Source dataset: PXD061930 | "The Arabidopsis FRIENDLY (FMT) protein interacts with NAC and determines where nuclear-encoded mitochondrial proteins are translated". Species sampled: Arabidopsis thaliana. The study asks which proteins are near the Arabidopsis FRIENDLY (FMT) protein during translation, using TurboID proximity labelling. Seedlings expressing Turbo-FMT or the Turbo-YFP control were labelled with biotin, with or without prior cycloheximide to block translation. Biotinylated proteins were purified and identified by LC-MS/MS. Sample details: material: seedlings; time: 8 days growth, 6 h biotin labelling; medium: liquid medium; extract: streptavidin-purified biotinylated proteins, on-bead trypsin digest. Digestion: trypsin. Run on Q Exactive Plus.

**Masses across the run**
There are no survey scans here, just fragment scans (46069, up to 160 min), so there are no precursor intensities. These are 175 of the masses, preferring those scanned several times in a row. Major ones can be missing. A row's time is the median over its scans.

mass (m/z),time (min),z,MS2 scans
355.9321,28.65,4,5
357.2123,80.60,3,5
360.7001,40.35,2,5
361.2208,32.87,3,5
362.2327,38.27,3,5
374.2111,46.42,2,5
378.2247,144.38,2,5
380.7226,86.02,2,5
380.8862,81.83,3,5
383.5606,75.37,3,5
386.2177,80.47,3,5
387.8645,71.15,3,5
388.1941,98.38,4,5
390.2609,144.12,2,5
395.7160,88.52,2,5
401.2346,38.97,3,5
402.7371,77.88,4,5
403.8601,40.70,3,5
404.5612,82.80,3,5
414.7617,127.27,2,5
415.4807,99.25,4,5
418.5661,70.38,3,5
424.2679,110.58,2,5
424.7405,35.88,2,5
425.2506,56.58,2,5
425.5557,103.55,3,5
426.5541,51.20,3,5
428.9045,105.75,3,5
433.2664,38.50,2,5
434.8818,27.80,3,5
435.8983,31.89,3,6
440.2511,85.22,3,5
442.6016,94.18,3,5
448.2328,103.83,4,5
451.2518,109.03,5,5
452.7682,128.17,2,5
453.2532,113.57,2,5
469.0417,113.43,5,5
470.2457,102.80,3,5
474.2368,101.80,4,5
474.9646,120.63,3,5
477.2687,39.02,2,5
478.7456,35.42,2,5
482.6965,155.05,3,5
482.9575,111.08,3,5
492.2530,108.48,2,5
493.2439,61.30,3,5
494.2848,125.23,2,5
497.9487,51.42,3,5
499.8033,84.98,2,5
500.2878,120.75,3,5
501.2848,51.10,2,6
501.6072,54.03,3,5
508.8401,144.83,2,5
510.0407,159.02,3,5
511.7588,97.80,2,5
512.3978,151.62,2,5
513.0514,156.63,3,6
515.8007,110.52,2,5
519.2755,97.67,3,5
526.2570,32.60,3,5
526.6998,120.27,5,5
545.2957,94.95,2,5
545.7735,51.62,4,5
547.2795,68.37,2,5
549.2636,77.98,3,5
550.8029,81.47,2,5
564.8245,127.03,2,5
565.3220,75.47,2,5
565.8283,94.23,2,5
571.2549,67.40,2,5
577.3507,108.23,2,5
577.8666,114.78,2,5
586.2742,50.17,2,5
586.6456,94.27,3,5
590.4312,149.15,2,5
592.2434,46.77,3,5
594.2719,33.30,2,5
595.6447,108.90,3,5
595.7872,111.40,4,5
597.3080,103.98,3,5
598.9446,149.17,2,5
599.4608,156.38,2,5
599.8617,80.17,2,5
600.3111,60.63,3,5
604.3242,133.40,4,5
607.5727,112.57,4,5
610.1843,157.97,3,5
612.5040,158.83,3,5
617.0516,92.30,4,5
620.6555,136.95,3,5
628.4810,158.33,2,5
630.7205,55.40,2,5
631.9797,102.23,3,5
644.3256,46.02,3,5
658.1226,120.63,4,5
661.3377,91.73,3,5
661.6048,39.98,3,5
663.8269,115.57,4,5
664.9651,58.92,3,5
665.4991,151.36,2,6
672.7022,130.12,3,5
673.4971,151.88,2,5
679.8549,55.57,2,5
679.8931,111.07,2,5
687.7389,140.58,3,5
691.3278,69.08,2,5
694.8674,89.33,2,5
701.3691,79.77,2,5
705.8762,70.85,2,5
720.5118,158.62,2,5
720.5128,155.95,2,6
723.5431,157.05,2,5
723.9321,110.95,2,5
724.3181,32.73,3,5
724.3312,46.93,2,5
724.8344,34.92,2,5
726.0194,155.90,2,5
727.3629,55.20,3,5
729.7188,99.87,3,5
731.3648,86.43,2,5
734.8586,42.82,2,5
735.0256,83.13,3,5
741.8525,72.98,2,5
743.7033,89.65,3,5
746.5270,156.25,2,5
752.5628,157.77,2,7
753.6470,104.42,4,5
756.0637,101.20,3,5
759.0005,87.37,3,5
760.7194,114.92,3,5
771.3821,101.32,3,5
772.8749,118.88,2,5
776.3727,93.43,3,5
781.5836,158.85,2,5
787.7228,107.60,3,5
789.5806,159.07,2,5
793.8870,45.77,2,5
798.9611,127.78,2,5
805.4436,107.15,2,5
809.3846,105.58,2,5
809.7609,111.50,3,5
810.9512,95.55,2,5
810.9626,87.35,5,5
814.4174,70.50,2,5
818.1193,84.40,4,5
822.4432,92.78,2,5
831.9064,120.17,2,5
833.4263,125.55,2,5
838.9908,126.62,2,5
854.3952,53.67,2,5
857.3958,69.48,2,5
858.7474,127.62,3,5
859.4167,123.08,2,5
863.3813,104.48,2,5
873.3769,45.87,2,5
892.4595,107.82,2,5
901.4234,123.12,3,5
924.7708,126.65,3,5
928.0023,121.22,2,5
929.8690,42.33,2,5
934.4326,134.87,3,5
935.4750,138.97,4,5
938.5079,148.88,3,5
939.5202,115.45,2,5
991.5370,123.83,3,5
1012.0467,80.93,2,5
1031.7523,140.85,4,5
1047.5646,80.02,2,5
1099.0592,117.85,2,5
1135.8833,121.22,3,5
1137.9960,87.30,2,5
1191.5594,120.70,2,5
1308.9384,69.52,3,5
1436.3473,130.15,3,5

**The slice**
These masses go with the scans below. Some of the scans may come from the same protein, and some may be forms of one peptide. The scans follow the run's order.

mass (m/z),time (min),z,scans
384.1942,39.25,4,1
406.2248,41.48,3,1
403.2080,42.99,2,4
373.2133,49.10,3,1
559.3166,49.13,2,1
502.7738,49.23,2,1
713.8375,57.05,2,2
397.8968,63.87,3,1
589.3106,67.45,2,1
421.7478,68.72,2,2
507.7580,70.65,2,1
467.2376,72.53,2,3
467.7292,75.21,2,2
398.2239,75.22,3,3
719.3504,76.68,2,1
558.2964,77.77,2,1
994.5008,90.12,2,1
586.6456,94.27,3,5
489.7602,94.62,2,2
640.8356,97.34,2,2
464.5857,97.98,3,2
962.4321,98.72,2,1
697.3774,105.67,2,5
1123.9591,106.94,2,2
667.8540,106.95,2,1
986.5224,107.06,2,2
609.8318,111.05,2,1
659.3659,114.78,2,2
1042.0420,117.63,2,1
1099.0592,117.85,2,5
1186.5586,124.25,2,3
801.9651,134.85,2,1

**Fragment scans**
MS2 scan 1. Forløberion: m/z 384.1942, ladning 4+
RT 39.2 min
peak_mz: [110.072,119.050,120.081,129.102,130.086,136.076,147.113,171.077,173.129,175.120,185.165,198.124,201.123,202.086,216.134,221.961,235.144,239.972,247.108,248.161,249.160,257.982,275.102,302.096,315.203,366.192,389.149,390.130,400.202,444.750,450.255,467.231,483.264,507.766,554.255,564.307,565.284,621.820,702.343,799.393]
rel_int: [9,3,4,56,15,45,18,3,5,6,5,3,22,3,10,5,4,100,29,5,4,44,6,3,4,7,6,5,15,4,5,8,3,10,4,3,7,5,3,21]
Peak assignments: 147.11 -> y1 +K; 248.16 -> y2 +T; 450.26 -> y4 +TT; 565.28 -> y5 +D; 702.34 -> y6 +H; 799.39 -> y7 +P; 400.20 -> y7 2+; 507.77 -> y9 2+ +SK; 564.31 -> y10 2+ +I; 621.82 -> y11 2+ +D; 129.10 -> y1-H2O; 130.09 -> y1-NH3; 275.10 -> b2-NH3; 389.15 -> b3-H2O; 390.13 -> b3-NH3; 110.07 -> imm(H); 136.08 -> imm(Y)
Assignment: QYDISKPHDTTTK (secure, 99%)

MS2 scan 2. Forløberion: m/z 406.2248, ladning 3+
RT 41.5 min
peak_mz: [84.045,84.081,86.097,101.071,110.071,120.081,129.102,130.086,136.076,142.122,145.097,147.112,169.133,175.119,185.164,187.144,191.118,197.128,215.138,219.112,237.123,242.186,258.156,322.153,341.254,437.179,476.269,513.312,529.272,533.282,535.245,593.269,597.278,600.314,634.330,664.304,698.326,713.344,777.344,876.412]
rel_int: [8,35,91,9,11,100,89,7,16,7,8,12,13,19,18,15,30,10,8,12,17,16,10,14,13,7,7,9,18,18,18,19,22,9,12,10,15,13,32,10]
Peak assignments: 147.11 -> y1 +K; 777.34 -> y6; 876.41 -> y7 +V; 341.25 -> b3 +VLK; 129.10 -> y1-H2O; 130.09 -> y1-NH3; 713.34 -> y6-CH4SO; 185.16 -> a2; 84.05 -> imm(E-H2O); 84.08 -> imm(K-NH3); 86.10 -> imm(L/I); 101.07 -> imm(Q)
Assignment: VLKVPEM[Oxidation]EQK (probable, 90%)

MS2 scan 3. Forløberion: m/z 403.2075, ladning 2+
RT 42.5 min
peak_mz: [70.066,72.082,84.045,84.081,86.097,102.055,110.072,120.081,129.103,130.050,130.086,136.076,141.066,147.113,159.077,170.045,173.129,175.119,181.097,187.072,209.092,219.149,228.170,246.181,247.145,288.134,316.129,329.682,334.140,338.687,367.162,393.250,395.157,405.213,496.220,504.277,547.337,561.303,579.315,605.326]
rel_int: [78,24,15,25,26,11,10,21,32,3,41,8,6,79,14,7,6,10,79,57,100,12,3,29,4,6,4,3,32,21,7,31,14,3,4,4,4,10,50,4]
Peak assignments: 147.11 -> y1 +K; 246.18 -> y2 +V; 393.25 -> y3 +F; 579.32 -> y5 +GE; 338.69 -> y6 2+ +P; 129.10 -> y1-H2O; 130.09 -> y1-NH3; 228.17 -> y2-H2O; 504.28 -> y4-H2O; 561.30 -> y5-H2O; 329.68 -> y6-H2O 2+; 209.09 -> b2-H2O; 395.16 -> b4-H2O; 102.06 -> a1; 159.08 -> GE-CO internal; 187.07 -> GE internal; 219.15 -> FV-CO internal; 247.15 -> FV internal; 316.13 -> GEF-H2O internal; 334.14 -> GEF internal; 70.07 -> imm(P); 72.08 -> imm(V); 84.05 -> imm(E-H2O); 84.08 -> imm(K-NH3); 120.08 -> imm(F)
Assignment: EPGEFVK (secure, 99%)

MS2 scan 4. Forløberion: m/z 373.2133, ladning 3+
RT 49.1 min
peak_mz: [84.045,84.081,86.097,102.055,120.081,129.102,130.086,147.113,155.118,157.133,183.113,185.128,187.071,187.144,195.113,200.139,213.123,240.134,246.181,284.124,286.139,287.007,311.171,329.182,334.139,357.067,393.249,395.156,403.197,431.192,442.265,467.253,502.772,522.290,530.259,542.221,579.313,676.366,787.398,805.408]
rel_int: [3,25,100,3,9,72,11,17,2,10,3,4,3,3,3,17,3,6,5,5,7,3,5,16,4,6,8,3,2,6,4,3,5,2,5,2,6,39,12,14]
Compared with scan 3, this peptide measures about 312.22 Da heavier. Shared peaks include that scan's y1, y2, y3 and y5.
Peak assignments: 147.11 -> y1 +K; 246.18 -> y2 +V; 393.25 -> y3 +F; 522.29 -> y4 +E; 579.31 -> y5 +G; 676.37 -> y6 +P; 805.41 -> y7 +E; 467.25 -> y8 2+ +K; 502.77 -> y9 2+ +A; 185.13 -> b2 +LA; 442.27 -> b4 +KE; 129.10 -> y1-H2O; 130.09 -> y1-NH3; 787.40 -> y7-H2O; 213.12 -> b4-NH3 2+; 157.13 -> a2; 187.07 -> GE internal; 200.14 -> AK internal; 284.12 -> EPG internal; 311.17 -> AKE-H2O internal; 329.18 -> AKE internal; 334.14 -> GEF internal; 431.19 -> PGEF internal; 530.26 -> PGEFV internal; 84.05 -> imm(E-H2O); 84.08 -> imm(K-NH3); 86.10 -> imm(L/I); 102.06 -> imm(E); 120.08 -> imm(F)
Assignment: LAKEPGEFVK (secure, 99%)

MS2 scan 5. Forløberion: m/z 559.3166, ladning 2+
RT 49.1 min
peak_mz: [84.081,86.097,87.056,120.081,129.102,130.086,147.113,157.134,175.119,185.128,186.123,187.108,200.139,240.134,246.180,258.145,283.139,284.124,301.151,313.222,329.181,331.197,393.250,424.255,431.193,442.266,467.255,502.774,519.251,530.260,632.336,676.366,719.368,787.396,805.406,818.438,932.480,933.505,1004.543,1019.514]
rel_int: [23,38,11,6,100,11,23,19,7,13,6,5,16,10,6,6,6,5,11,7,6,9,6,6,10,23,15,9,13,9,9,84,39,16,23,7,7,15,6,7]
Same neutral mass as scan 4, in a different charge state and at about the same time. The peaks in common include that scan's b4, y1, y2, y3, y6, y7, y8 2+ and y9 2+.
Peak assignments: 147.11 -> y1 +K; 246.18 -> y2 +V; 393.25 -> y3 +F; 676.37 -> y6 +PGE; 805.41 -> y7 +E; 933.51 -> y8 +K; 467.26 -> y8 2+; 1004.54 -> y9 +A; 502.77 -> y9 2+; 185.13 -> b2 +LA; 313.22 -> b3 +K; 442.27 -> b4 +E; 129.10 -> y1-H2O; 130.09 -> y1-NH3; 787.40 -> y7-H2O; 424.26 -> b4-H2O; 157.13 -> a2; 200.14 -> AK internal; 240.13 -> KE-H2O internal; 258.15 -> KE internal; 284.12 -> EPG internal; 329.18 -> AKE internal; 431.19 -> PGEF internal; 530.26 -> PGEFV internal; 84.08 -> imm(K-NH3); 86.10 -> imm(L/I); 120.08 -> imm(F)
Assignment: LAKEPGEFVK (secure, 99%)

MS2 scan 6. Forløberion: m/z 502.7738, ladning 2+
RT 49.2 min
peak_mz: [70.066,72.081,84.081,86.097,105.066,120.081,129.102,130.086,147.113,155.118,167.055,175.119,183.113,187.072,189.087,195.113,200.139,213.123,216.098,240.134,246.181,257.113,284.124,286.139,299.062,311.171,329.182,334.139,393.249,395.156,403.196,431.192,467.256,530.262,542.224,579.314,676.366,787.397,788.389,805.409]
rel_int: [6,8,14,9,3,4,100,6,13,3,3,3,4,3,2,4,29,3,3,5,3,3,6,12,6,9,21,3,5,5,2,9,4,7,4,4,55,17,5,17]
Relative to scan 4, this peptide measures about 113.09 Da lighter. The peaks in common include scan 4's y1, y2, y3, y5, y6, y7 and y8 2+. Shifted by that mass: scan 4's b4 to 329.18 (b3 here).
Peak assignments: 147.11 -> y1 +K; 246.18 -> y2 +V; 393.25 -> y3 +F; 579.31 -> y5 +GE; 676.37 -> y6 +P; 805.41 -> y7 +E; 467.26 -> y8 2+ +K; 200.14 -> b2 +AK; 329.18 -> b3 +E; 129.10 -> y1-H2O; 130.09 -> y1-NH3; 787.40 -> y7-H2O; 788.39 -> y7-NH3; 183.11 -> b2-NH3; 311.17 -> b3-H2O; 187.07 -> GE internal; 284.12 -> EPG internal; 334.14 -> GEF internal; 431.19 -> PGEF internal; 530.26 -> PGEFV internal; 70.07 -> imm(P); 72.08 -> imm(V); 84.08 -> imm(K-NH3); 120.08 -> imm(F)
Assignment: AKEPGEFVK (secure, 99%)

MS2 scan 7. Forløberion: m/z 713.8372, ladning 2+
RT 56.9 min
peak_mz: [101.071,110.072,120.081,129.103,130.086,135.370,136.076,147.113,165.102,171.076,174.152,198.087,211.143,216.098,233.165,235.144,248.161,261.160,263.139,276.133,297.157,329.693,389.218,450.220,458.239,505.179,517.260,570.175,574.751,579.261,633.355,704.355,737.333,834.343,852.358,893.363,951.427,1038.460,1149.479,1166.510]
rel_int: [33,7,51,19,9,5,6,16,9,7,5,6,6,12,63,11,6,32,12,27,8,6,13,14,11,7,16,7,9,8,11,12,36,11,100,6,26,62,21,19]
Peak assignments: 147.11 -> y1 +K; 450.22 -> y4 +SSE; 579.26 -> y5 +E; 737.33 -> y7 +GT; 852.36 -> y8 +N[Deamidated]; 951.43 -> y9 +V; 1038.46 -> y10 +S; 1166.51 -> y11 +Q; 261.16 -> b2 +IF; 389.22 -> b3 +Q; 129.10 -> y1-H2O; 130.09 -> y1-NH3; 834.34 -> y8-H2O; 458.24 -> b4-H2O; 233.17 -> a2; 198.09 -> QS-H2O internal; 216.10 -> QS internal; 276.13 -> FQ internal; 101.07 -> imm(Q); 120.08 -> imm(F)
Assignment: IFQSVN[Deamidated]GTESSEK (secure, 99%)

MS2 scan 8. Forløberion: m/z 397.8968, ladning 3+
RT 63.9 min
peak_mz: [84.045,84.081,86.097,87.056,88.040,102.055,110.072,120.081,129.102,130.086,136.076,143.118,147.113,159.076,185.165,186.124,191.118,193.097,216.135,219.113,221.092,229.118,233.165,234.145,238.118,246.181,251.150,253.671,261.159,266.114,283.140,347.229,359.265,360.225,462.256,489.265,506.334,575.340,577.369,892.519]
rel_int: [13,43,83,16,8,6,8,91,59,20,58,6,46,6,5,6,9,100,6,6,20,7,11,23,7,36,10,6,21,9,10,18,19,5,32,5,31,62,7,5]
Peak assignments: 147.11 -> y1 +K; 246.18 -> y2 +V; 359.27 -> y3 +I; 506.33 -> y4 +F; 253.67 -> y4 2+; 577.37 -> y5 +A; 892.52 -> y8 +VDT; 129.10 -> y1-H2O; 130.09 -> y1-NH3; 283.14 -> b3-NH3; 191.12 -> b4-H2O 2+; 87.06 -> a1; 186.12 -> GK internal; 219.11 -> AF internal; 233.17 -> FI-CO internal; 261.16 -> FI internal; 360.23 -> FIV internal; 84.08 -> imm(K-NH3); 86.10 -> imm(L/I); 88.04 -> imm(D); 120.08 -> imm(F)
Assignment: NGKVDTAFIVK (secure, 99%)

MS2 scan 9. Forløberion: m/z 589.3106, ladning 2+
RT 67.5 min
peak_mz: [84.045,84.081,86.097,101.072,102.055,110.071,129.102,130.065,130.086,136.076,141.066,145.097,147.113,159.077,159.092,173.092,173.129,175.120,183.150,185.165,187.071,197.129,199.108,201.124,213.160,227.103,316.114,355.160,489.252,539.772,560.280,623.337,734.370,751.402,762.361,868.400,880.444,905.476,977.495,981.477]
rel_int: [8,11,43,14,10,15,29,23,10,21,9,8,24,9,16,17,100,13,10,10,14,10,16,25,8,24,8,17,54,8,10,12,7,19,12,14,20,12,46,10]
Peak assignments: 147.11 -> y1 +K; 623.34 -> y5; 751.40 -> y6 +Q; 880.44 -> y7 +E; 977.50 -> y8 +P; 489.25 -> y8 2+; 201.12 -> b2 +TV; 129.10 -> y1-H2O; 130.09 -> y1-NH3; 734.37 -> y6-NH3; 173.13 -> a2; 197.13 -> VP internal; 199.11 -> PE-CO internal; 227.10 -> PE internal; 355.16 -> PEQ internal; 84.05 -> imm(E-H2O); 84.08 -> imm(K-NH3); 86.10 -> imm(L/I); 101.07 -> imm(Q); 102.06 -> imm(E); 136.08 -> imm(Y)
Assignment: TVPEQLEYAK (secure, 99%)

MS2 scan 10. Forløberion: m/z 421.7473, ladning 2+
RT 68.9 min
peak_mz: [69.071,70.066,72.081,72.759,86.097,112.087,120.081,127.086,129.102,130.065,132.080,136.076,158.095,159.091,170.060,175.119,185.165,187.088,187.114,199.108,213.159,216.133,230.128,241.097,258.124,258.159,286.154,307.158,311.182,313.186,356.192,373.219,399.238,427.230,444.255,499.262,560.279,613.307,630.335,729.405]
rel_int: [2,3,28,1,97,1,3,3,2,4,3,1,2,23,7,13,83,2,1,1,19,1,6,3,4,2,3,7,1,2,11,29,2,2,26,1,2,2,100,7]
Peak assignments: 175.12 -> y1 +R; 373.22 -> y3 +PT; 444.26 -> y4 +A; 630.34 -> y5 +W; 729.41 -> y6 +V; 213.16 -> b2 +IV; 399.24 -> b3 +W; 158.10 -> y1-NH3; 258.16 -> y2-H2O; 356.19 -> y3-NH3; 427.23 -> y4-NH3; 613.31 -> y5-NH3; 307.16 -> y5-NH3 2+; 185.17 -> a2; 199.11 -> PT internal; 230.13 -> WA-CO internal; 258.12 -> WA internal; 286.15 -> VW internal; 70.07 -> imm(P); 72.08 -> imm(V); 86.10 -> imm(L/I); 112.09 -> imm(R-NH3); 159.09 -> imm(W)
Assignment: IVWAPTR (secure, 99%)

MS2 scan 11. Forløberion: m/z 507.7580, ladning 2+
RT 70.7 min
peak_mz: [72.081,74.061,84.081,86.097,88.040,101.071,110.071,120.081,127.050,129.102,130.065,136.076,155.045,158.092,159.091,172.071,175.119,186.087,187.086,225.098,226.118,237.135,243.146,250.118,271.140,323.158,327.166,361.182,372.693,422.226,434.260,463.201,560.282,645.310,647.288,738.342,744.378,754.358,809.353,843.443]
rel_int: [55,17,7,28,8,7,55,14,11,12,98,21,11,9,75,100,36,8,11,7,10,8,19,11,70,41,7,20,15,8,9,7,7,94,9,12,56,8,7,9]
Peak assignments: 175.12 -> y1 +R; 361.18 -> y3 +GE; 645.31 -> y5 +HF; 323.16 -> y5 2+; 744.38 -> y6 +V; 372.69 -> y6 2+; 843.44 -> y7 +V; 422.23 -> y7 2+; 172.07 -> b2 +GN; 271.14 -> b3 +V; 158.09 -> y1-NH3; 155.05 -> b2-NH3; 243.15 -> a3; 237.14 -> VH internal; 72.08 -> imm(V); 110.07 -> imm(H); 120.08 -> imm(F)
Assignment: GNVVHFGER (secure, 98%)

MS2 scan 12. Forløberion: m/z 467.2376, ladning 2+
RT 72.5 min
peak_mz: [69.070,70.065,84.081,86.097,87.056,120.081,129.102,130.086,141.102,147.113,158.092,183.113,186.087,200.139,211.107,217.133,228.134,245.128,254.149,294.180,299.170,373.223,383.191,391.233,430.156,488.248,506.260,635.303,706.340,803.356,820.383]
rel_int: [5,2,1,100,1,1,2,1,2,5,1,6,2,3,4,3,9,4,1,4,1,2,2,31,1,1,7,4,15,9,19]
Peak assignments: 147.11 -> y1 +K; 294.18 -> y2 +F; 391.23 -> y3 +P; 506.26 -> y4 +D; 635.30 -> y5 +E; 706.34 -> y6 +A; 820.38 -> y7 +N; 228.13 -> b2 +IN; 299.17 -> b3 +A; 129.10 -> y1-H2O; 130.09 -> y1-NH3; 373.22 -> y3-H2O; 488.25 -> y4-H2O; 803.36 -> y7-NH3; 211.11 -> b2-NH3; 200.14 -> a2; 158.09 -> NA-CO internal; 186.09 -> NA internal; 217.13 -> PF-CO internal; 245.13 -> PF internal; 430.16 -> NAED internal; 70.07 -> imm(P); 84.08 -> imm(K-NH3); 86.10 -> imm(L/I); 87.06 -> imm(N); 120.08 -> imm(F)
Assignment: INAEDPFK (secure, 99%)

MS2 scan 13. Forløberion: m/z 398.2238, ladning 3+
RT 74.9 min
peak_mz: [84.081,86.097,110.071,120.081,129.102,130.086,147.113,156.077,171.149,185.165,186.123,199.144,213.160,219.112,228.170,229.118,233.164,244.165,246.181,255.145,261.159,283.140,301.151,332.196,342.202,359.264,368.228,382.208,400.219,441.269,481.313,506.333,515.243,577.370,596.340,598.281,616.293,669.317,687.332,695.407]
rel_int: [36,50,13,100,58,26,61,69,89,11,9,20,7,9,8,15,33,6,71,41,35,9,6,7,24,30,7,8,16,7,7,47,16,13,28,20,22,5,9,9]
Against scan 8, the neutral mass is about 0.98 Da heavier. Recurring here: scan 8's y1, y2, y3, y4 and y5.
Peak assignments: 147.11 -> y1 +K; 246.18 -> y2 +V; 359.26 -> y3 +I; 506.33 -> y4 +F; 577.37 -> y5 +A; 301.15 -> b3 +N[Deamidated]GK; 400.22 -> b4 +V; 515.24 -> b5 +D; 616.29 -> b6 +T; 687.33 -> b7 +A; 129.10 -> y1-H2O; 130.09 -> y1-NH3; 228.17 -> y2-H2O; 283.14 -> b3-H2O; 382.21 -> b4-H2O; 598.28 -> b6-H2O; 669.32 -> b7-H2O; 185.17 -> IV-CO internal; 186.12 -> GK internal; 213.16 -> IV internal; 219.11 -> AF internal; 233.16 -> FI-CO internal; 261.16 -> FI internal; 332.20 -> AFI internal; 84.08 -> imm(K-NH3); 86.10 -> imm(L/I); 120.08 -> imm(F)
Assignment: N[Deamidated]GKVDTAFIVK (secure, 99%)

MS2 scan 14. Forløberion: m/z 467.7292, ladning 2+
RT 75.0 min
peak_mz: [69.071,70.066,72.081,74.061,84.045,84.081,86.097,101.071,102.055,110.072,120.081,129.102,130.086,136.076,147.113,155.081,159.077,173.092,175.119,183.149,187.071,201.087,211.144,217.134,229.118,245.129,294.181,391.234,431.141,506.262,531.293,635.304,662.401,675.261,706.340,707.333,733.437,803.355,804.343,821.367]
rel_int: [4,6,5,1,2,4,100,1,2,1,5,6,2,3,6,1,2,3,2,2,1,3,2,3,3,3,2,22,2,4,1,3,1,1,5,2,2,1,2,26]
Relative to scan 12, this peptide measures about 0.98 Da heavier. Shared peaks include that scan's y1, y2, y3, y4, y5 and y6. Shifted by that mass: that scan's b2 to 229.12, y7 to 821.37.
Peak assignments: 147.11 -> y1 +K; 294.18 -> y2 +F; 391.23 -> y3 +P; 506.26 -> y4 +D; 635.30 -> y5 +E; 706.34 -> y6 +A; 821.37 -> y7 +N[Deamidated]; 229.12 -> b2 +IN[Deamidated]; 129.10 -> y1-H2O; 130.09 -> y1-NH3; 803.36 -> y7-H2O; 804.34 -> y7-NH3; 159.08 -> N[Deamidated]A-CO internal; 173.09 -> AE-CO internal; 187.07 -> N[Deamidated]A internal; 201.09 -> AE internal; 217.13 -> PF-CO internal; 245.13 -> PF internal; 431.14 -> N[Deamidated]AED internal; 70.07 -> imm(P); 84.05 -> imm(E-H2O); 84.08 -> imm(K-NH3); 86.10 -> imm(L/I); 102.06 -> imm(E); 120.08 -> imm(F)
Assignment: IN[Deamidated]AEDPFK (secure, 99%)

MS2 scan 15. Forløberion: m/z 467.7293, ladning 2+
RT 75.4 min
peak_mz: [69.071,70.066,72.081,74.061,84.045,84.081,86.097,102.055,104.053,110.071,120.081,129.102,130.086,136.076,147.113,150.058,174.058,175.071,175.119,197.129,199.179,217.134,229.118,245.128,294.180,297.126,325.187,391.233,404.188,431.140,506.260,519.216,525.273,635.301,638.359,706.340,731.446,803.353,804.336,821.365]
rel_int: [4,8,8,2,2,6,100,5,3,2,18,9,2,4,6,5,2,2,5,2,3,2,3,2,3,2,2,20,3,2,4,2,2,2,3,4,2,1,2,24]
The same precursor as scan 14 and at about the same time. Recurring here: that scan's b2, y1, y2, y3, y4, y5, y6 and y7.
Peak assignments: 147.11 -> y1 +K; 294.18 -> y2 +F; 391.23 -> y3 +P; 506.26 -> y4 +D; 635.30 -> y5 +E; 706.34 -> y6 +A; 821.37 -> y7 +N[Deamidated]; 229.12 -> b2 +IN[Deamidated]; 129.10 -> y1-H2O; 130.09 -> y1-NH3; 803.35 -> y7-H2O; 804.34 -> y7-NH3; 217.13 -> PF-CO internal; 245.13 -> PF internal; 431.14 -> N[Deamidated]AED internal; 70.07 -> imm(P); 84.05 -> imm(E-H2O); 84.08 -> imm(K-NH3); 86.10 -> imm(L/I); 102.06 -> imm(E); 120.08 -> imm(F)
Assignment: IN[Deamidated]AEDPFK (secure, 99%)

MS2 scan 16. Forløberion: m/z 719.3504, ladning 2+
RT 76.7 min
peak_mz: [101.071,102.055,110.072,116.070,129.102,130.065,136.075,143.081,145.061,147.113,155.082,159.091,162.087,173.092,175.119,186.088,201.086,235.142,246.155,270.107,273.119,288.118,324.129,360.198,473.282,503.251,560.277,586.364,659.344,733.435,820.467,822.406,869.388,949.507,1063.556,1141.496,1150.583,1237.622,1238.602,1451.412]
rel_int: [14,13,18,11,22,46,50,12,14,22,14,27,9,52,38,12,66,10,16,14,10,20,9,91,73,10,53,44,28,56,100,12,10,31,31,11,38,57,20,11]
Peak assignments: 175.12 -> y1 +R; 360.20 -> y3 +GQ; 473.28 -> y4 +I; 586.36 -> y5 +I; 733.44 -> y6 +F; 820.47 -> y7 +S; 949.51 -> y8 +E; 1063.56 -> y9 +N; 1150.58 -> y10 +S; 1237.62 -> y11 +S; 201.09 -> b2 +AE; 288.12 -> b3 +S; 270.11 -> b3-H2O; 173.09 -> a2; 186.09 -> GQ internal; 101.07 -> imm(Q); 102.06 -> imm(E)
Assignment: AESSNESFIIGQR (secure, 99%)

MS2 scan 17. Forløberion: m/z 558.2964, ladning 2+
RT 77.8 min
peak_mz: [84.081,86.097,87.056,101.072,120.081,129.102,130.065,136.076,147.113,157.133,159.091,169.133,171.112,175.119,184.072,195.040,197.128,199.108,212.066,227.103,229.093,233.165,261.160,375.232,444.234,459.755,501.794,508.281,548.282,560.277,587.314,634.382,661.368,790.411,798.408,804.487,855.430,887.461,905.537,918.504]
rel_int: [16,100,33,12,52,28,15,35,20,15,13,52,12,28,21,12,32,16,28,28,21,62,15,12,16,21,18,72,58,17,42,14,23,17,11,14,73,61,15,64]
Peak assignments: 175.12 -> y1 +R; 375.23 -> y3 +SI; 587.31 -> y5 +PD; 798.41 -> y7 +PN; 855.43 -> y8 +G; 261.16 -> b2 +FI; 233.17 -> a2; 86.10 -> imm(L/I); 87.06 -> imm(N); 120.08 -> imm(F)
Assignment: FIGPNPDSIR (secure, 99%)

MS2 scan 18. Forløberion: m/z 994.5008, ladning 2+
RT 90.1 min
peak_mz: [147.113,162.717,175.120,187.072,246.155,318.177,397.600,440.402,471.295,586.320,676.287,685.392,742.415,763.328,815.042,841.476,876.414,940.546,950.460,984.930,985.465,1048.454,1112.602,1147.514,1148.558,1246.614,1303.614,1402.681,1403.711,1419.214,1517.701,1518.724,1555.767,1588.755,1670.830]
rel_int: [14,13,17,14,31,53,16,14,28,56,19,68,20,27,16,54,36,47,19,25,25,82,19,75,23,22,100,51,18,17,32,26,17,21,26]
Peak assignments: 147.11 -> y1 +K; 318.18 -> y3 +GN; 676.29 -> y6 +NED; 763.33 -> y7 +S; 876.41 -> y8 +L; 1048.45 -> y10 +GD; 1147.51 -> y11 +V; 1246.61 -> y12 +V; 1303.61 -> y13 +G; 1402.68 -> y14 +V; 1517.70 -> y15 +D; 1588.76 -> y16 +A; 471.30 -> b5; 586.32 -> b6 +D; 685.39 -> b7 +V; 742.42 -> b8 +G; 841.48 -> b9 +V; 940.55 -> b10 +V; 1112.60 -> b12 +GD; 1555.77 -> b16; 1670.83 -> b17 +D; 187.07 -> AD internal
Assignment: KASLADVGVVGDLSNEDGNK (secure, 99%)

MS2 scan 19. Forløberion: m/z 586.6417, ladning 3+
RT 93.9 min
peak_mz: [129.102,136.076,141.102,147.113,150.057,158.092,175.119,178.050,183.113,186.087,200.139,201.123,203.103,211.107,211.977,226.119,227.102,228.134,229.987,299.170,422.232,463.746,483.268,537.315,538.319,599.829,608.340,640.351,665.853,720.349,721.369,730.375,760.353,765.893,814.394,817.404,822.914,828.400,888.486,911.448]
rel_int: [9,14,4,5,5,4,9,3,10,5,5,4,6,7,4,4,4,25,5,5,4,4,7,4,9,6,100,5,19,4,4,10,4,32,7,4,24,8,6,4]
Peak assignments: 175.12 -> y1 +R; 483.27 -> y5; 422.23 -> y8 2+ +GFR; 608.34 -> y11 2+ +PFK; 665.85 -> y12 2+ +D; 730.38 -> y13 2+ +E; 765.89 -> y14 2+ +A; 822.91 -> y15 2+ +N; 228.13 -> b2 +IN; 299.17 -> b3 +A; 158.09 -> y1-NH3; 599.83 -> y11-NH3 2+; 721.37 -> y13-H2O 2+; 814.39 -> y15-NH3 2+; 211.11 -> b2-NH3; 200.14 -> a2; 186.09 -> NA internal
Assignment: INAEDPFKGFRPGPGR (secure, 99%)

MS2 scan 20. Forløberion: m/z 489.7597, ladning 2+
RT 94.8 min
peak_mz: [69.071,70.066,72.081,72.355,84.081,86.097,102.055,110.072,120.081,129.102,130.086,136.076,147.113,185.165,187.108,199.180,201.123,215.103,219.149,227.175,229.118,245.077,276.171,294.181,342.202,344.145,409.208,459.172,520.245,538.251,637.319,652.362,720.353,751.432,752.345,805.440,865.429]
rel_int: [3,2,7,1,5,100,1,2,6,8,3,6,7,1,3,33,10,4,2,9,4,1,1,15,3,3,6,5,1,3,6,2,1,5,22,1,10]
Peak assignments: 147.11 -> y1 +K; 294.18 -> y2 +F; 409.21 -> y3 +D; 538.25 -> y4 +E; 637.32 -> y5 +V; 752.35 -> y6 +D; 865.43 -> y7 +L; 227.18 -> b2 +IL; 342.20 -> b3 +D; 129.10 -> y1-H2O; 130.09 -> y1-NH3; 276.17 -> y2-H2O; 520.25 -> y4-H2O; 199.18 -> a2; 187.11 -> DV-CO internal; 201.12 -> LD-CO internal; 215.10 -> DV internal; 229.12 -> LD internal; 245.08 -> ED internal; 344.15 -> DVE internal; 459.17 -> DVED internal; 72.08 -> imm(V); 84.08 -> imm(K-NH3); 86.10 -> imm(L/I); 102.06 -> imm(E); 120.08 -> imm(F)
Assignment: ILDVEDFK (secure, 99%)

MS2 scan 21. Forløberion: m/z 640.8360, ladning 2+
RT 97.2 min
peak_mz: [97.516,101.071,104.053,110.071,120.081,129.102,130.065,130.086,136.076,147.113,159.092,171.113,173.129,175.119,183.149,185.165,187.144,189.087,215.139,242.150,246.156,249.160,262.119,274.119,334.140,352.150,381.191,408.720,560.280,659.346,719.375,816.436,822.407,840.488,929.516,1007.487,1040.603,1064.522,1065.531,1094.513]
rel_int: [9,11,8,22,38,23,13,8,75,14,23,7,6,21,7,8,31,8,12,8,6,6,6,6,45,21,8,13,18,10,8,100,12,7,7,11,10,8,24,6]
Peak assignments: 175.12 -> y1 +R; 719.38 -> y7; 816.44 -> y8 +P; 408.72 -> y8 2+; 929.52 -> y9 +L; 189.09 -> b2 +TS; 352.15 -> b3 +Y; 1007.49 -> b10; 334.14 -> b3-H2O; 120.08 -> imm(F); 136.08 -> imm(Y)
Assignment: TSYLPSGGPFVR (secure, 99%)

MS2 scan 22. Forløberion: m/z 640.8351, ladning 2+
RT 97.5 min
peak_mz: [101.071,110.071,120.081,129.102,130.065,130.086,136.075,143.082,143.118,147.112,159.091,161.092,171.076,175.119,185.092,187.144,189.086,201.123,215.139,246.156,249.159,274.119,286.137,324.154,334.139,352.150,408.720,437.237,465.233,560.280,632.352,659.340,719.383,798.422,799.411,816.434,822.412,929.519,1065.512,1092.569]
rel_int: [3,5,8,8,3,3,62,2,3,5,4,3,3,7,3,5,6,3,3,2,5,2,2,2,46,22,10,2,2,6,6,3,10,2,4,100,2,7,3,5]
Same precursor as scan 21 and at about the same time. Shared peaks include that scan's b2, b3, y1, y7, y8, y8 2+ and y9.
Peak assignments: 175.12 -> y1 +R; 632.35 -> y6; 719.38 -> y7 +S; 816.43 -> y8 +P; 408.72 -> y8 2+; 929.52 -> y9 +L; 189.09 -> b2 +TS; 352.15 -> b3 +Y; 465.23 -> b4 +L; 798.42 -> y8-H2O; 799.41 -> y8-NH3; 171.08 -> b2-H2O; 334.14 -> b3-H2O; 161.09 -> a2; 324.15 -> a3; 437.24 -> a4; 185.09 -> PS internal; 120.08 -> imm(F); 136.08 -> imm(Y)
Assignment: TSYLPSGGPFVR (secure, 99%)

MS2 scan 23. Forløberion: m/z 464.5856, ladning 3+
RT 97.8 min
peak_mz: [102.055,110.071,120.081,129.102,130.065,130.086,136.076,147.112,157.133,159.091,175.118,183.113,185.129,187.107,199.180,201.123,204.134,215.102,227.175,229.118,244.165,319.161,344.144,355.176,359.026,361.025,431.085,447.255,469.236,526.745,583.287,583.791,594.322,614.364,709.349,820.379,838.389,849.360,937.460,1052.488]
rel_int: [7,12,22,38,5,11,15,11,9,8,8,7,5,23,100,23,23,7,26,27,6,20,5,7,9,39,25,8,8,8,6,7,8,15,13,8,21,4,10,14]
Peak assignments: 147.11 -> y1 +K; 204.13 -> y2 +G; 319.16 -> y3 +N[Deamidated]; 447.26 -> y4 +K; 594.32 -> y5 +F; 709.35 -> y6 +D; 355.18 -> y6 2+; 838.39 -> y7 +E; 937.46 -> y8 +V; 469.24 -> y8 2+; 1052.49 -> y9 +D; 526.75 -> y9 2+; 583.29 -> y10 2+ +L; 227.18 -> b2 +LI; 129.10 -> y1-H2O; 130.09 -> y1-NH3; 187.11 -> y2-NH3; 820.38 -> y7-H2O; 199.18 -> a2; 201.12 -> LD-CO internal; 215.10 -> DV internal; 229.12 -> LD internal; 344.14 -> DVE internal; 102.06 -> imm(E); 120.08 -> imm(F); 583.79 -> y10 2+ iso1
Assignment: LILDVEDFKN[Deamidated]GK (secure, 99%)

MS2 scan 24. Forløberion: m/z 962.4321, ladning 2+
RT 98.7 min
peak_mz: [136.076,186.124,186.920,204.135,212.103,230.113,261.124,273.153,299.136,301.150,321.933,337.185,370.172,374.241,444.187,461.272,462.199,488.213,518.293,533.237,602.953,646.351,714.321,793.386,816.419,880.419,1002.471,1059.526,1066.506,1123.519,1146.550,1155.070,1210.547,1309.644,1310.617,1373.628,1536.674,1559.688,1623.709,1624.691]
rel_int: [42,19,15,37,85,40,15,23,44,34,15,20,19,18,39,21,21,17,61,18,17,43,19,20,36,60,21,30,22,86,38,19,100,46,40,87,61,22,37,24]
Peak assignments: 204.14 -> y2 +GK; 374.24 -> y4 +GL; 461.27 -> y5 +S; 518.29 -> y6 +G; 646.35 -> y8 +GA; 793.39 -> y9 +M[Oxidation]; 880.42 -> y10 +S; 1066.51 -> y11 +W; 1123.52 -> y12 +G; 1210.55 -> y13 +S; 1373.63 -> y14 +Y; 1536.67 -> y15 +Y; 1623.71 -> y16 +S; 230.11 -> b3 +ASA; 301.15 -> b4 +A; 186.12 -> y2-H2O; 816.42 -> y10-CH4SO; 1059.53 -> y12-CH4SO; 1146.55 -> y13-CH4SO; 212.10 -> b3-H2O; 370.17 -> b5-H2O; 533.24 -> b6-H2O; 273.15 -> a4; 136.08 -> imm(Y)
Assignment: ASAASYYSGWSM[Oxidation]GAGSGLGK (secure, 99%)

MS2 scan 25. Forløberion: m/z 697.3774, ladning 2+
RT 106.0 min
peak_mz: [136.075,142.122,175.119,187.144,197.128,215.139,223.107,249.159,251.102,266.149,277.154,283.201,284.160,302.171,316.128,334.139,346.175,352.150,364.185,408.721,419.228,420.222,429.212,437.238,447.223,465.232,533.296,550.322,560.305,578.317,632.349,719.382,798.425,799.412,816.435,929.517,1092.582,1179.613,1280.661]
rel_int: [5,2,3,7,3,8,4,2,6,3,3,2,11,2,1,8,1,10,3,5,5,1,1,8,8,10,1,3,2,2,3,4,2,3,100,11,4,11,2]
Relative to scan 21, the neutral mass is about 113.08 Da heavier. Recurring here: that scan's y1, y7, y8, y8 2+ and y9. Moved by the same mass: scan 21's b2 to 302.17 (b3 here), b3 to 465.23 (b4 here).
Peak assignments: 175.12 -> y1 +R; 632.35 -> y6; 719.38 -> y7 +S; 816.44 -> y8 +P; 408.72 -> y8 2+; 929.52 -> y9 +L; 1092.58 -> y10 +Y; 1179.61 -> y11 +S; 1280.66 -> y12 +T; 215.14 -> b2 +IT; 302.17 -> b3 +S; 465.23 -> b4 +Y; 578.32 -> b5 +L; 798.43 -> y8-H2O; 799.41 -> y8-NH3; 197.13 -> b2-H2O; 284.16 -> b3-H2O; 447.22 -> b4-H2O; 560.31 -> b5-H2O; 187.14 -> a2; 437.24 -> a4; 550.32 -> a5; 223.11 -> SY-CO internal; 249.16 -> YL-CO internal; 251.10 -> SY internal; 277.15 -> YL internal; 334.14 -> TSY-H2O internal; 346.18 -> SYL-H2O internal; 352.15 -> TSY internal; 364.19 -> SYL internal; 136.08 -> imm(Y)
Assignment: ITSYLPSGGPFVR (secure, 99%)

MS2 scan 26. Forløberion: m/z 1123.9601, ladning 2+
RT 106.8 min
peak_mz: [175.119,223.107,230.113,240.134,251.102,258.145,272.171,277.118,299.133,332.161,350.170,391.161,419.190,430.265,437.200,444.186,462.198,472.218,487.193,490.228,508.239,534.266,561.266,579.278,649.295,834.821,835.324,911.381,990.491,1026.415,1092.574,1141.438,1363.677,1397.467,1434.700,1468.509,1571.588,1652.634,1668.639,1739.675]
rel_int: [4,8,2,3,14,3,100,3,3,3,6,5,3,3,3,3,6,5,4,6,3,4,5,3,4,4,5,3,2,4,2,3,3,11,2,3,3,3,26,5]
Peak assignments: 175.12 -> y1 +R; 272.17 -> y2 +P; 534.27 -> y4 +FD; 649.30 -> y5 +D; 911.38 -> y7 +FD; 1026.42 -> y8 +D; 1141.44 -> y9 +D; 1571.59 -> y13; 1668.64 -> y14 +P; 834.82 -> y14 2+; 1739.68 -> y15 +A; 251.10 -> b2 +SY; 350.17 -> b3 +V; 437.20 -> b4 +S; 508.24 -> b5 +A; 579.28 -> b6 +A; 332.16 -> b3-H2O; 419.19 -> b4-H2O; 490.23 -> b5-H2O; 561.27 -> b6-H2O; 223.11 -> a2; 230.11 -> SAA internal; 240.13 -> AAP internal; 258.15 -> VSA internal; 299.13 -> PSN internal; 835.32 -> y14 2+ iso1
Assignment: SYVSAAPSNNDDDFDDFDPR (secure, 99%)

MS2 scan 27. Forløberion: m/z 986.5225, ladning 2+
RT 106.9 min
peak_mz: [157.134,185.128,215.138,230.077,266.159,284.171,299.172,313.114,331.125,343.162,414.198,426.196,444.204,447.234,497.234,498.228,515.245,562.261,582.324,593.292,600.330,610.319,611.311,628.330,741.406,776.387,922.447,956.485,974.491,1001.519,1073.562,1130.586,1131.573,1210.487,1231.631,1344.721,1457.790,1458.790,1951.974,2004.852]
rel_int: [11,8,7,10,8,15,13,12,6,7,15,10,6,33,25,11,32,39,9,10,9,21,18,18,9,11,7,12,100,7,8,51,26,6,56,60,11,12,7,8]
Peak assignments: 284.17 -> y2 +HK; 447.23 -> y3 +Y; 562.26 -> y4 +N[Deamidated]; 776.39 -> y6 +TI; 974.49 -> y8 +PT; 1073.56 -> y9 +V; 1130.59 -> y10 +G; 1231.63 -> y11 +T; 1344.72 -> y12 +I; 1457.79 -> y13 +I; 185.13 -> b2 +AL; 299.17 -> b3 +N; 414.20 -> b4 +D; 515.25 -> b5 +T; 628.33 -> b6 +I; 266.16 -> y2-H2O; 956.49 -> y8-H2O; 497.23 -> b5-H2O; 610.32 -> b6-H2O; 157.13 -> a2; 215.14 -> TI internal; 230.08 -> ND internal; 313.11 -> NDT-H2O internal; 331.13 -> NDT internal; 343.16 -> LND internal; 1458.79 -> y13 iso1
Assignment: ALNDTIITGVPTTIN[Deamidated]YHK (secure, 99%)

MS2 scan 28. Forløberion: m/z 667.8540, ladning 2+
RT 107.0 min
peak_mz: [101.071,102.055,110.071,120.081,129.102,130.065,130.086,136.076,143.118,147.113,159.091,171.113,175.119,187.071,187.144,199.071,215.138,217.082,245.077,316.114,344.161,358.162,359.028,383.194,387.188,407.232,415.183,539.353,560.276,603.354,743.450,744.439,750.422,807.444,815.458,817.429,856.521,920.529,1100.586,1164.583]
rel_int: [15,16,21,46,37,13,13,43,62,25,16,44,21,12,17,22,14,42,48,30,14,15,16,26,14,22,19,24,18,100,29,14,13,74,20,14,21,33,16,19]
Peak assignments: 147.11 -> y1 +K; 407.23 -> y3 +M[Oxidation]I; 603.35 -> y5 +PV; 750.42 -> y6 +F; 807.44 -> y7 +G; 920.53 -> y8 +I; 171.11 -> b2 +VA; 415.18 -> b4 +N[Deamidated]E; 129.10 -> y1-H2O; 130.09 -> y1-NH3; 539.35 -> y5-CH4SO; 743.45 -> y7-CH4SO; 143.12 -> a2; 387.19 -> a4; 187.07 -> AN[Deamidated] internal; 217.08 -> N[Deamidated]E-CO internal; 245.08 -> N[Deamidated]E internal; 316.11 -> AN[Deamidated]E internal; 358.16 -> N[Deamidated]EI internal; 102.06 -> imm(E); 120.08 -> imm(F)
Assignment: VAN[Deamidated]EIGFPVM[Oxidation]IK (secure, 98%)

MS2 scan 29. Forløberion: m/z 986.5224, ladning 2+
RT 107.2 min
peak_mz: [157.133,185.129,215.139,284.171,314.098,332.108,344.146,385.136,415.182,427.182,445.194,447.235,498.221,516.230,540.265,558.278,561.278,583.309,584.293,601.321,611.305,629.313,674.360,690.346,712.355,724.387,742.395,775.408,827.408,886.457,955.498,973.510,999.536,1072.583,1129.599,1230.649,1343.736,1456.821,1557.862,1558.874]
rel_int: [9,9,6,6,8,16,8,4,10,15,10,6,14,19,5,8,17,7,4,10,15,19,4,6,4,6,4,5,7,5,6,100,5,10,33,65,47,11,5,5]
Same precursor as scan 27 and at about the same time. A modification may sit on another residue here, which would move the fragments between the two sites. Shared peaks include scan 27's b2, y2 and y3.
Peak assignments: 284.17 -> y2 +HK; 447.24 -> y3 +Y; 561.28 -> y4 +N; 674.36 -> y5 +I; 775.41 -> y6 +T; 973.51 -> y8 +PT; 1072.58 -> y9 +V; 1129.60 -> y10 +G; 1230.65 -> y11 +T; 1343.74 -> y12 +I; 1456.82 -> y13 +I; 1557.86 -> y14 +T; 185.13 -> b2 +AL; 415.18 -> b4 +N[Deamidated]D; 516.23 -> b5 +T; 629.31 -> b6 +I; 742.40 -> b7 +I; 999.54 -> b10 +TGV; 955.50 -> y8-H2O; 498.22 -> b5-H2O; 611.31 -> b6-H2O; 724.39 -> b7-H2O; 157.13 -> a2; 601.32 -> a6; 215.14 -> TI internal; 314.10 -> N[Deamidated]DT-H2O internal; 332.11 -> N[Deamidated]DT internal; 344.15 -> LN[Deamidated]D internal; 445.19 -> LN[Deamidated]DT internal; 690.35 -> PTTINY internal; 1558.87 -> y14 iso1
Assignment: ALN[Deamidated]DTIITGVPTTINYHK (probable, 95%)

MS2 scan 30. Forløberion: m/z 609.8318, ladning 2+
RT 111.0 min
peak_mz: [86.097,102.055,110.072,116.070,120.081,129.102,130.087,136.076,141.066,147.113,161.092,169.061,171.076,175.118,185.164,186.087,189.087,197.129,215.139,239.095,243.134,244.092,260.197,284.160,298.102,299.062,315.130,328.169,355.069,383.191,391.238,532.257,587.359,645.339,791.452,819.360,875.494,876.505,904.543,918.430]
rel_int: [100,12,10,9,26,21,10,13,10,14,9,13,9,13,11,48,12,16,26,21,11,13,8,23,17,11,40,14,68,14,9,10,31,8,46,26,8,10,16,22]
Peak assignments: 147.11 -> y1 +K; 260.20 -> y2 +I; 391.24 -> y3 +M; 587.36 -> y5 +PV; 791.45 -> y7 +GF; 186.09 -> b2 +AN; 315.13 -> b3 +E; 129.10 -> y1-H2O; 130.09 -> y1-NH3; 169.06 -> b2-NH3; 298.10 -> b3-NH3; 197.13 -> PV internal; 215.14 -> EI-CO internal; 243.13 -> EI internal; 244.09 -> NE internal; 328.17 -> PVM internal; 86.10 -> imm(L/I); 102.06 -> imm(E); 120.08 -> imm(F)
Assignment: ANEIGFPVMIK (secure, 99%)

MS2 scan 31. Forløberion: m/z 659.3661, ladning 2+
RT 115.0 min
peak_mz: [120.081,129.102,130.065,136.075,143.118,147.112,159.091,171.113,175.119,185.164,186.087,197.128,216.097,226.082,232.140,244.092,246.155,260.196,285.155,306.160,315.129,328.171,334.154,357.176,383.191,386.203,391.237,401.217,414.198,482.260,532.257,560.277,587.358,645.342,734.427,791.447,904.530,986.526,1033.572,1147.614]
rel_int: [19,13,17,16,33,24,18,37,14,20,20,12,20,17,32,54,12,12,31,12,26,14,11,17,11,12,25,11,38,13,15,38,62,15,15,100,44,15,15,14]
Relative to scan 30, the neutral mass is about 99.07 Da heavier. The peaks in common include that scan's y1, y2, y3, y5 and y7. Moved by the same mass: that scan's b2 to 285.16 (b3 here), b3 to 414.20 (b4 here).
Peak assignments: 147.11 -> y1 +K; 260.20 -> y2 +I; 391.24 -> y3 +M; 587.36 -> y5 +PV; 734.43 -> y6 +F; 791.45 -> y7 +G; 904.53 -> y8 +I; 1033.57 -> y9 +E; 1147.61 -> y10 +N; 171.11 -> b2 +VA; 285.16 -> b3 +N; 414.20 -> b4 +E; 129.10 -> y1-H2O; 143.12 -> a2; 386.20 -> a4; 186.09 -> AN internal; 197.13 -> PV internal; 216.10 -> NE-CO internal; 226.08 -> NE-H2O internal; 244.09 -> NE internal; 315.13 -> ANE internal; 328.17 -> PVM internal; 357.18 -> NEI internal; 401.22 -> GFPV internal; 120.08 -> imm(F)
Assignment: VANEIGFPVMIK (secure, 99%)

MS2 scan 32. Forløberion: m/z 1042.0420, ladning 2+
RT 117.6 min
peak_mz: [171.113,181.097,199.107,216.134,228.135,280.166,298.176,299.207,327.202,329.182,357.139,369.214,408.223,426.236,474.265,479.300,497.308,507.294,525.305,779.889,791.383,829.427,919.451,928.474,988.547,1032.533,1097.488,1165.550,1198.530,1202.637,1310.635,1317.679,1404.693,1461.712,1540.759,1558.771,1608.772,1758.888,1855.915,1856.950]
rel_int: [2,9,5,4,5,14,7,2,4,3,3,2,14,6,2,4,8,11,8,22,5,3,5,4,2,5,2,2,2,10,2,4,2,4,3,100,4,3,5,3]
Peak assignments: 474.27 -> y4; 791.38 -> y7 +STE; 919.45 -> y8 +Q; 1032.53 -> y9 +L; 1202.64 -> y11 +GL; 1317.68 -> y12 +D; 1404.69 -> y13 +S; 1461.71 -> y14 +G; 1558.77 -> y15 +P; 779.89 -> y15 2+; 829.43 -> y16 2+ +V; 1758.89 -> y17 +T; 1855.92 -> y18 +P; 928.47 -> y18 2+; 228.14 -> b3 +AGV; 426.24 -> b5 +PT; 525.31 -> b6 +V; 1540.76 -> y15-H2O; 408.22 -> b5-H2O; 507.29 -> b6-H2O; 497.31 -> a6; 171.11 -> GL internal; 181.10 -> PT-H2O internal; 199.11 -> PT internal; 280.17 -> VPT-H2O internal; 298.18 -> VPT internal; 329.18 -> LQS internal; 357.14 -> PGSD internal
Assignment: AGVPTVPGSDGLLQSTEEAVR (secure, 99%)

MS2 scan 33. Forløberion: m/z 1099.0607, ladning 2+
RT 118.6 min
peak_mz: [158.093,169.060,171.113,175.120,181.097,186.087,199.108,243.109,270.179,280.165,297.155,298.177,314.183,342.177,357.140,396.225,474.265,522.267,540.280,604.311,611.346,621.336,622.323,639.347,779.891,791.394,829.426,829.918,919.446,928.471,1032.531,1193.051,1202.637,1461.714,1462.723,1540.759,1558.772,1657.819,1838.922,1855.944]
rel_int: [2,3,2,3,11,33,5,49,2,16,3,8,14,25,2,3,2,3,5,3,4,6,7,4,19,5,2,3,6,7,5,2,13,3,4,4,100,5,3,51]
Against scan 32, the neutral mass is about 114.04 Da heavier. Recurring here: that scan's y9, y11, y14, y15, y15 2+, y16 2+, y18 and y18 2+. Shifted by that mass: that scan's b3 to 342.18 (b4 here), b5 to 540.28 (b6 here), b6 to 639.35 (b7 here).
Peak assignments: 175.12 -> y1 +R; 474.27 -> y4 +EAV; 791.39 -> y7 +STE; 919.45 -> y8 +Q; 1032.53 -> y9 +L; 1202.64 -> y11 +GL; 1461.71 -> y14 +GSD; 1558.77 -> y15 +P; 779.89 -> y15 2+; 1657.82 -> y16 +V; 829.43 -> y16 2+; 1855.94 -> y18 +PT; 928.47 -> y18 2+; 186.09 -> b2 +NA; 243.11 -> b3 +G; 342.18 -> b4 +V; 540.28 -> b6 +PT; 639.35 -> b7 +V; 1540.76 -> y15-H2O; 1838.92 -> y18-NH3; 169.06 -> b2-NH3; 522.27 -> b6-H2O; 621.34 -> b7-H2O; 622.32 -> b7-NH3; 158.09 -> a2; 314.18 -> a4; 171.11 -> GL internal; 181.10 -> PT-H2O internal; 199.11 -> PT internal; 280.17 -> VPT-H2O internal; 298.18 -> VPT internal; 357.14 -> PGSD internal; 1462.72 -> y14 iso1
Assignment: NAGVPTVPGSDGLLQSTEEAVR (secure, 99%)

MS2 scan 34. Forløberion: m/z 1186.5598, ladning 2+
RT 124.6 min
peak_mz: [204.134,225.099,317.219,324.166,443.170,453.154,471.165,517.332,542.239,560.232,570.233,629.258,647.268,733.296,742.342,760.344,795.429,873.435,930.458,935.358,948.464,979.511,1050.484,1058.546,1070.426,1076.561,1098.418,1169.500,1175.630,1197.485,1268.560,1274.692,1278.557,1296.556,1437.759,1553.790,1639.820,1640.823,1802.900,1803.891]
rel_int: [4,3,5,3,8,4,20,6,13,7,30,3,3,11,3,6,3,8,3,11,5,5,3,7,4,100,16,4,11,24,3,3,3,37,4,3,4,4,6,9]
Peak assignments: 204.13 -> y2 +GK; 317.22 -> y3 +L; 517.33 -> y5 +SL; 795.43 -> y7 +YD; 979.51 -> y9 +PS; 1076.56 -> y10 +P; 1175.63 -> y11 +V; 1274.69 -> y12 +V; 1437.76 -> y13 +Y; 1639.82 -> y15 +SD; 471.17 -> b4; 570.23 -> b5 +V; 733.30 -> b6 +Y; 935.36 -> b8 +SD; 1098.42 -> b9 +Y; 1197.49 -> b10 +V; 1296.56 -> b11 +V; 1058.55 -> y10-H2O; 453.15 -> b4-H2O; 443.17 -> a4; 542.24 -> a5; 1070.43 -> a9; 1268.56 -> a11; 225.10 -> SH internal; 324.17 -> SHV internal; 560.23 -> PPSYD internal; 647.27 -> PPSYDS internal; 1640.82 -> y15 iso1
Assignment: MDSHVYSDYVVPPSYDSLLGK (secure, 99%)

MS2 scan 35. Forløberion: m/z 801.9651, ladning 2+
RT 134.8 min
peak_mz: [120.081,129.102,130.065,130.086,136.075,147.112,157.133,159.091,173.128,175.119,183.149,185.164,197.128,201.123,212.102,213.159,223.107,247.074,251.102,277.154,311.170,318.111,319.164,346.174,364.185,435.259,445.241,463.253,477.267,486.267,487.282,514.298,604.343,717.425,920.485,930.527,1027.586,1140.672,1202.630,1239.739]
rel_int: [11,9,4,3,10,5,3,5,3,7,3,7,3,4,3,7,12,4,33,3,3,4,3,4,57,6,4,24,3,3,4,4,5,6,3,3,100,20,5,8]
Peak assignments: 175.12 -> y1 +R; 604.34 -> y6; 717.43 -> y7 +L; 930.53 -> y9 +NV; 1027.59 -> y10 +P; 514.30 -> y10 2+; 1140.67 -> y11 +I; 1239.74 -> y12 +V; 251.10 -> b2 +SY; 364.19 -> b3 +L; 463.25 -> b4 +V; 346.17 -> b3-H2O; 445.24 -> b4-H2O; 223.11 -> a2; 435.26 -> a4; 173.13 -> LS-CO internal; 185.16 -> LV-CO internal; 201.12 -> LS internal; 212.10 -> PN internal; 213.16 -> LV internal; 277.15 -> YL internal; 311.17 -> PNV internal; 136.08 -> imm(Y)
Assignment: SYLVIPNVLSAAISR (secure, 99%)

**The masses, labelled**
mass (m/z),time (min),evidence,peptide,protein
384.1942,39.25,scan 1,QYDISKPHDTTTK,At5g40420
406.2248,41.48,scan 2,VLKVPEM[Oxidation]EQK,EPSIN1
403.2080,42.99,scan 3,EPGEFVK,CAC2
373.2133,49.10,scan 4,LAKEPGEFVK,CAC2
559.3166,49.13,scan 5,LAKEPGEFVK,CAC2
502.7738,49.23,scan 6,AKEPGEFVK,CAC2
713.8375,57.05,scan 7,IFQSVN[Deamidated]GTESSEK,TFCE
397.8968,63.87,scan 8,NGKVDTAFIVK,CAC2
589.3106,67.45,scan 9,TVPEQLEYAK,At5g40420
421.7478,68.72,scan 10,IVWAPTR,CAC2
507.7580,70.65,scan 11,GNVVHFGER,CAC2
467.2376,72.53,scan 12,INAEDPFK,CAC2
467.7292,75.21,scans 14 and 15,IN[Deamidated]AEDPFK,CAC2
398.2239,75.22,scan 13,N[Deamidated]GKVDTAFIVK,CAC2
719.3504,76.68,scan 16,AESSNESFIIGQR,TFCE
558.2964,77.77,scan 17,FIGPNPDSIR,CAC2
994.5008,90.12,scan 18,KASLADVGVVGDLSNEDGNK,EPSIN1
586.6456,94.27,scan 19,INAEDPFKGFRPGPGR,CAC2
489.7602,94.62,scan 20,ILDVEDFK,CAC2
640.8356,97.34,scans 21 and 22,TSYLPSGGPFVR,CAC2
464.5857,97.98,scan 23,LILDVEDFKN[Deamidated]GK,CAC2
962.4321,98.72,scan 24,ASAASYYSGWSM[Oxidation]GAGSGLGK,EPSIN1
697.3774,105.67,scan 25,ITSYLPSGGPFVR,CAC2
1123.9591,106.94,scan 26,SYVSAAPSNNDDDFDDFDPR,EPSIN1
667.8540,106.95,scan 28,VAN[Deamidated]EIGFPVM[Oxidation]IK,CAC2
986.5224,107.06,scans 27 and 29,ALNDTIITGVPTTIN[Deamidated]YHK,CAC2
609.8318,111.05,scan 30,ANEIGFPVMIK,CAC2
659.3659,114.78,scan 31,VANEIGFPVMIK,CAC2
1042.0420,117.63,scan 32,AGVPTVPGSDGLLQSTEEAVR,CAC2
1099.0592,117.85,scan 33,NAGVPTVPGSDGLLQSTEEAVR,CAC2
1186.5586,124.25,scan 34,MDSHVYSDYVVPPSYDSLLGK,CAC2
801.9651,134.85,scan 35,SYLVIPNVLSAAISR,CAC2

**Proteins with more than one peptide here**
- Scans 1 and 9: 2 peptides of Oleosin 21.2 kDa (At5g40420, Q39165). These scans cover residues 137-146 and 176-188 of its 199 residues.
- Scans 2, 18, 24 and 26: 4 peptides of Clathrin interactor EPSIN 1 (EPSIN1, Q8VY07). These scans cover residues 22-31, 254-273 and 480-519 of its 560 residues.
- Scans 3, 4, 5, 6, 8, 10, 11, 12, 13, 14, 15, 17, 19, 20, 21, 22, 23, 25, 27, 28, 29, 30, 31, 32, 33, 34 and 35: 20 peptides of Biotin carboxylase, chloroplastic (CAC2, O04983). These scans cover residues 131-145, 174-183, 197-230, 242-251, 291-299, 411-460, 462-468 and 478-515 of its 537 residues.
- Scans 7 and 16: 2 peptides of Tubulin-folding cofactor E (TFCE, Q8GRL7). These scans cover residues 3-15 and 301-313 of its 531 residues.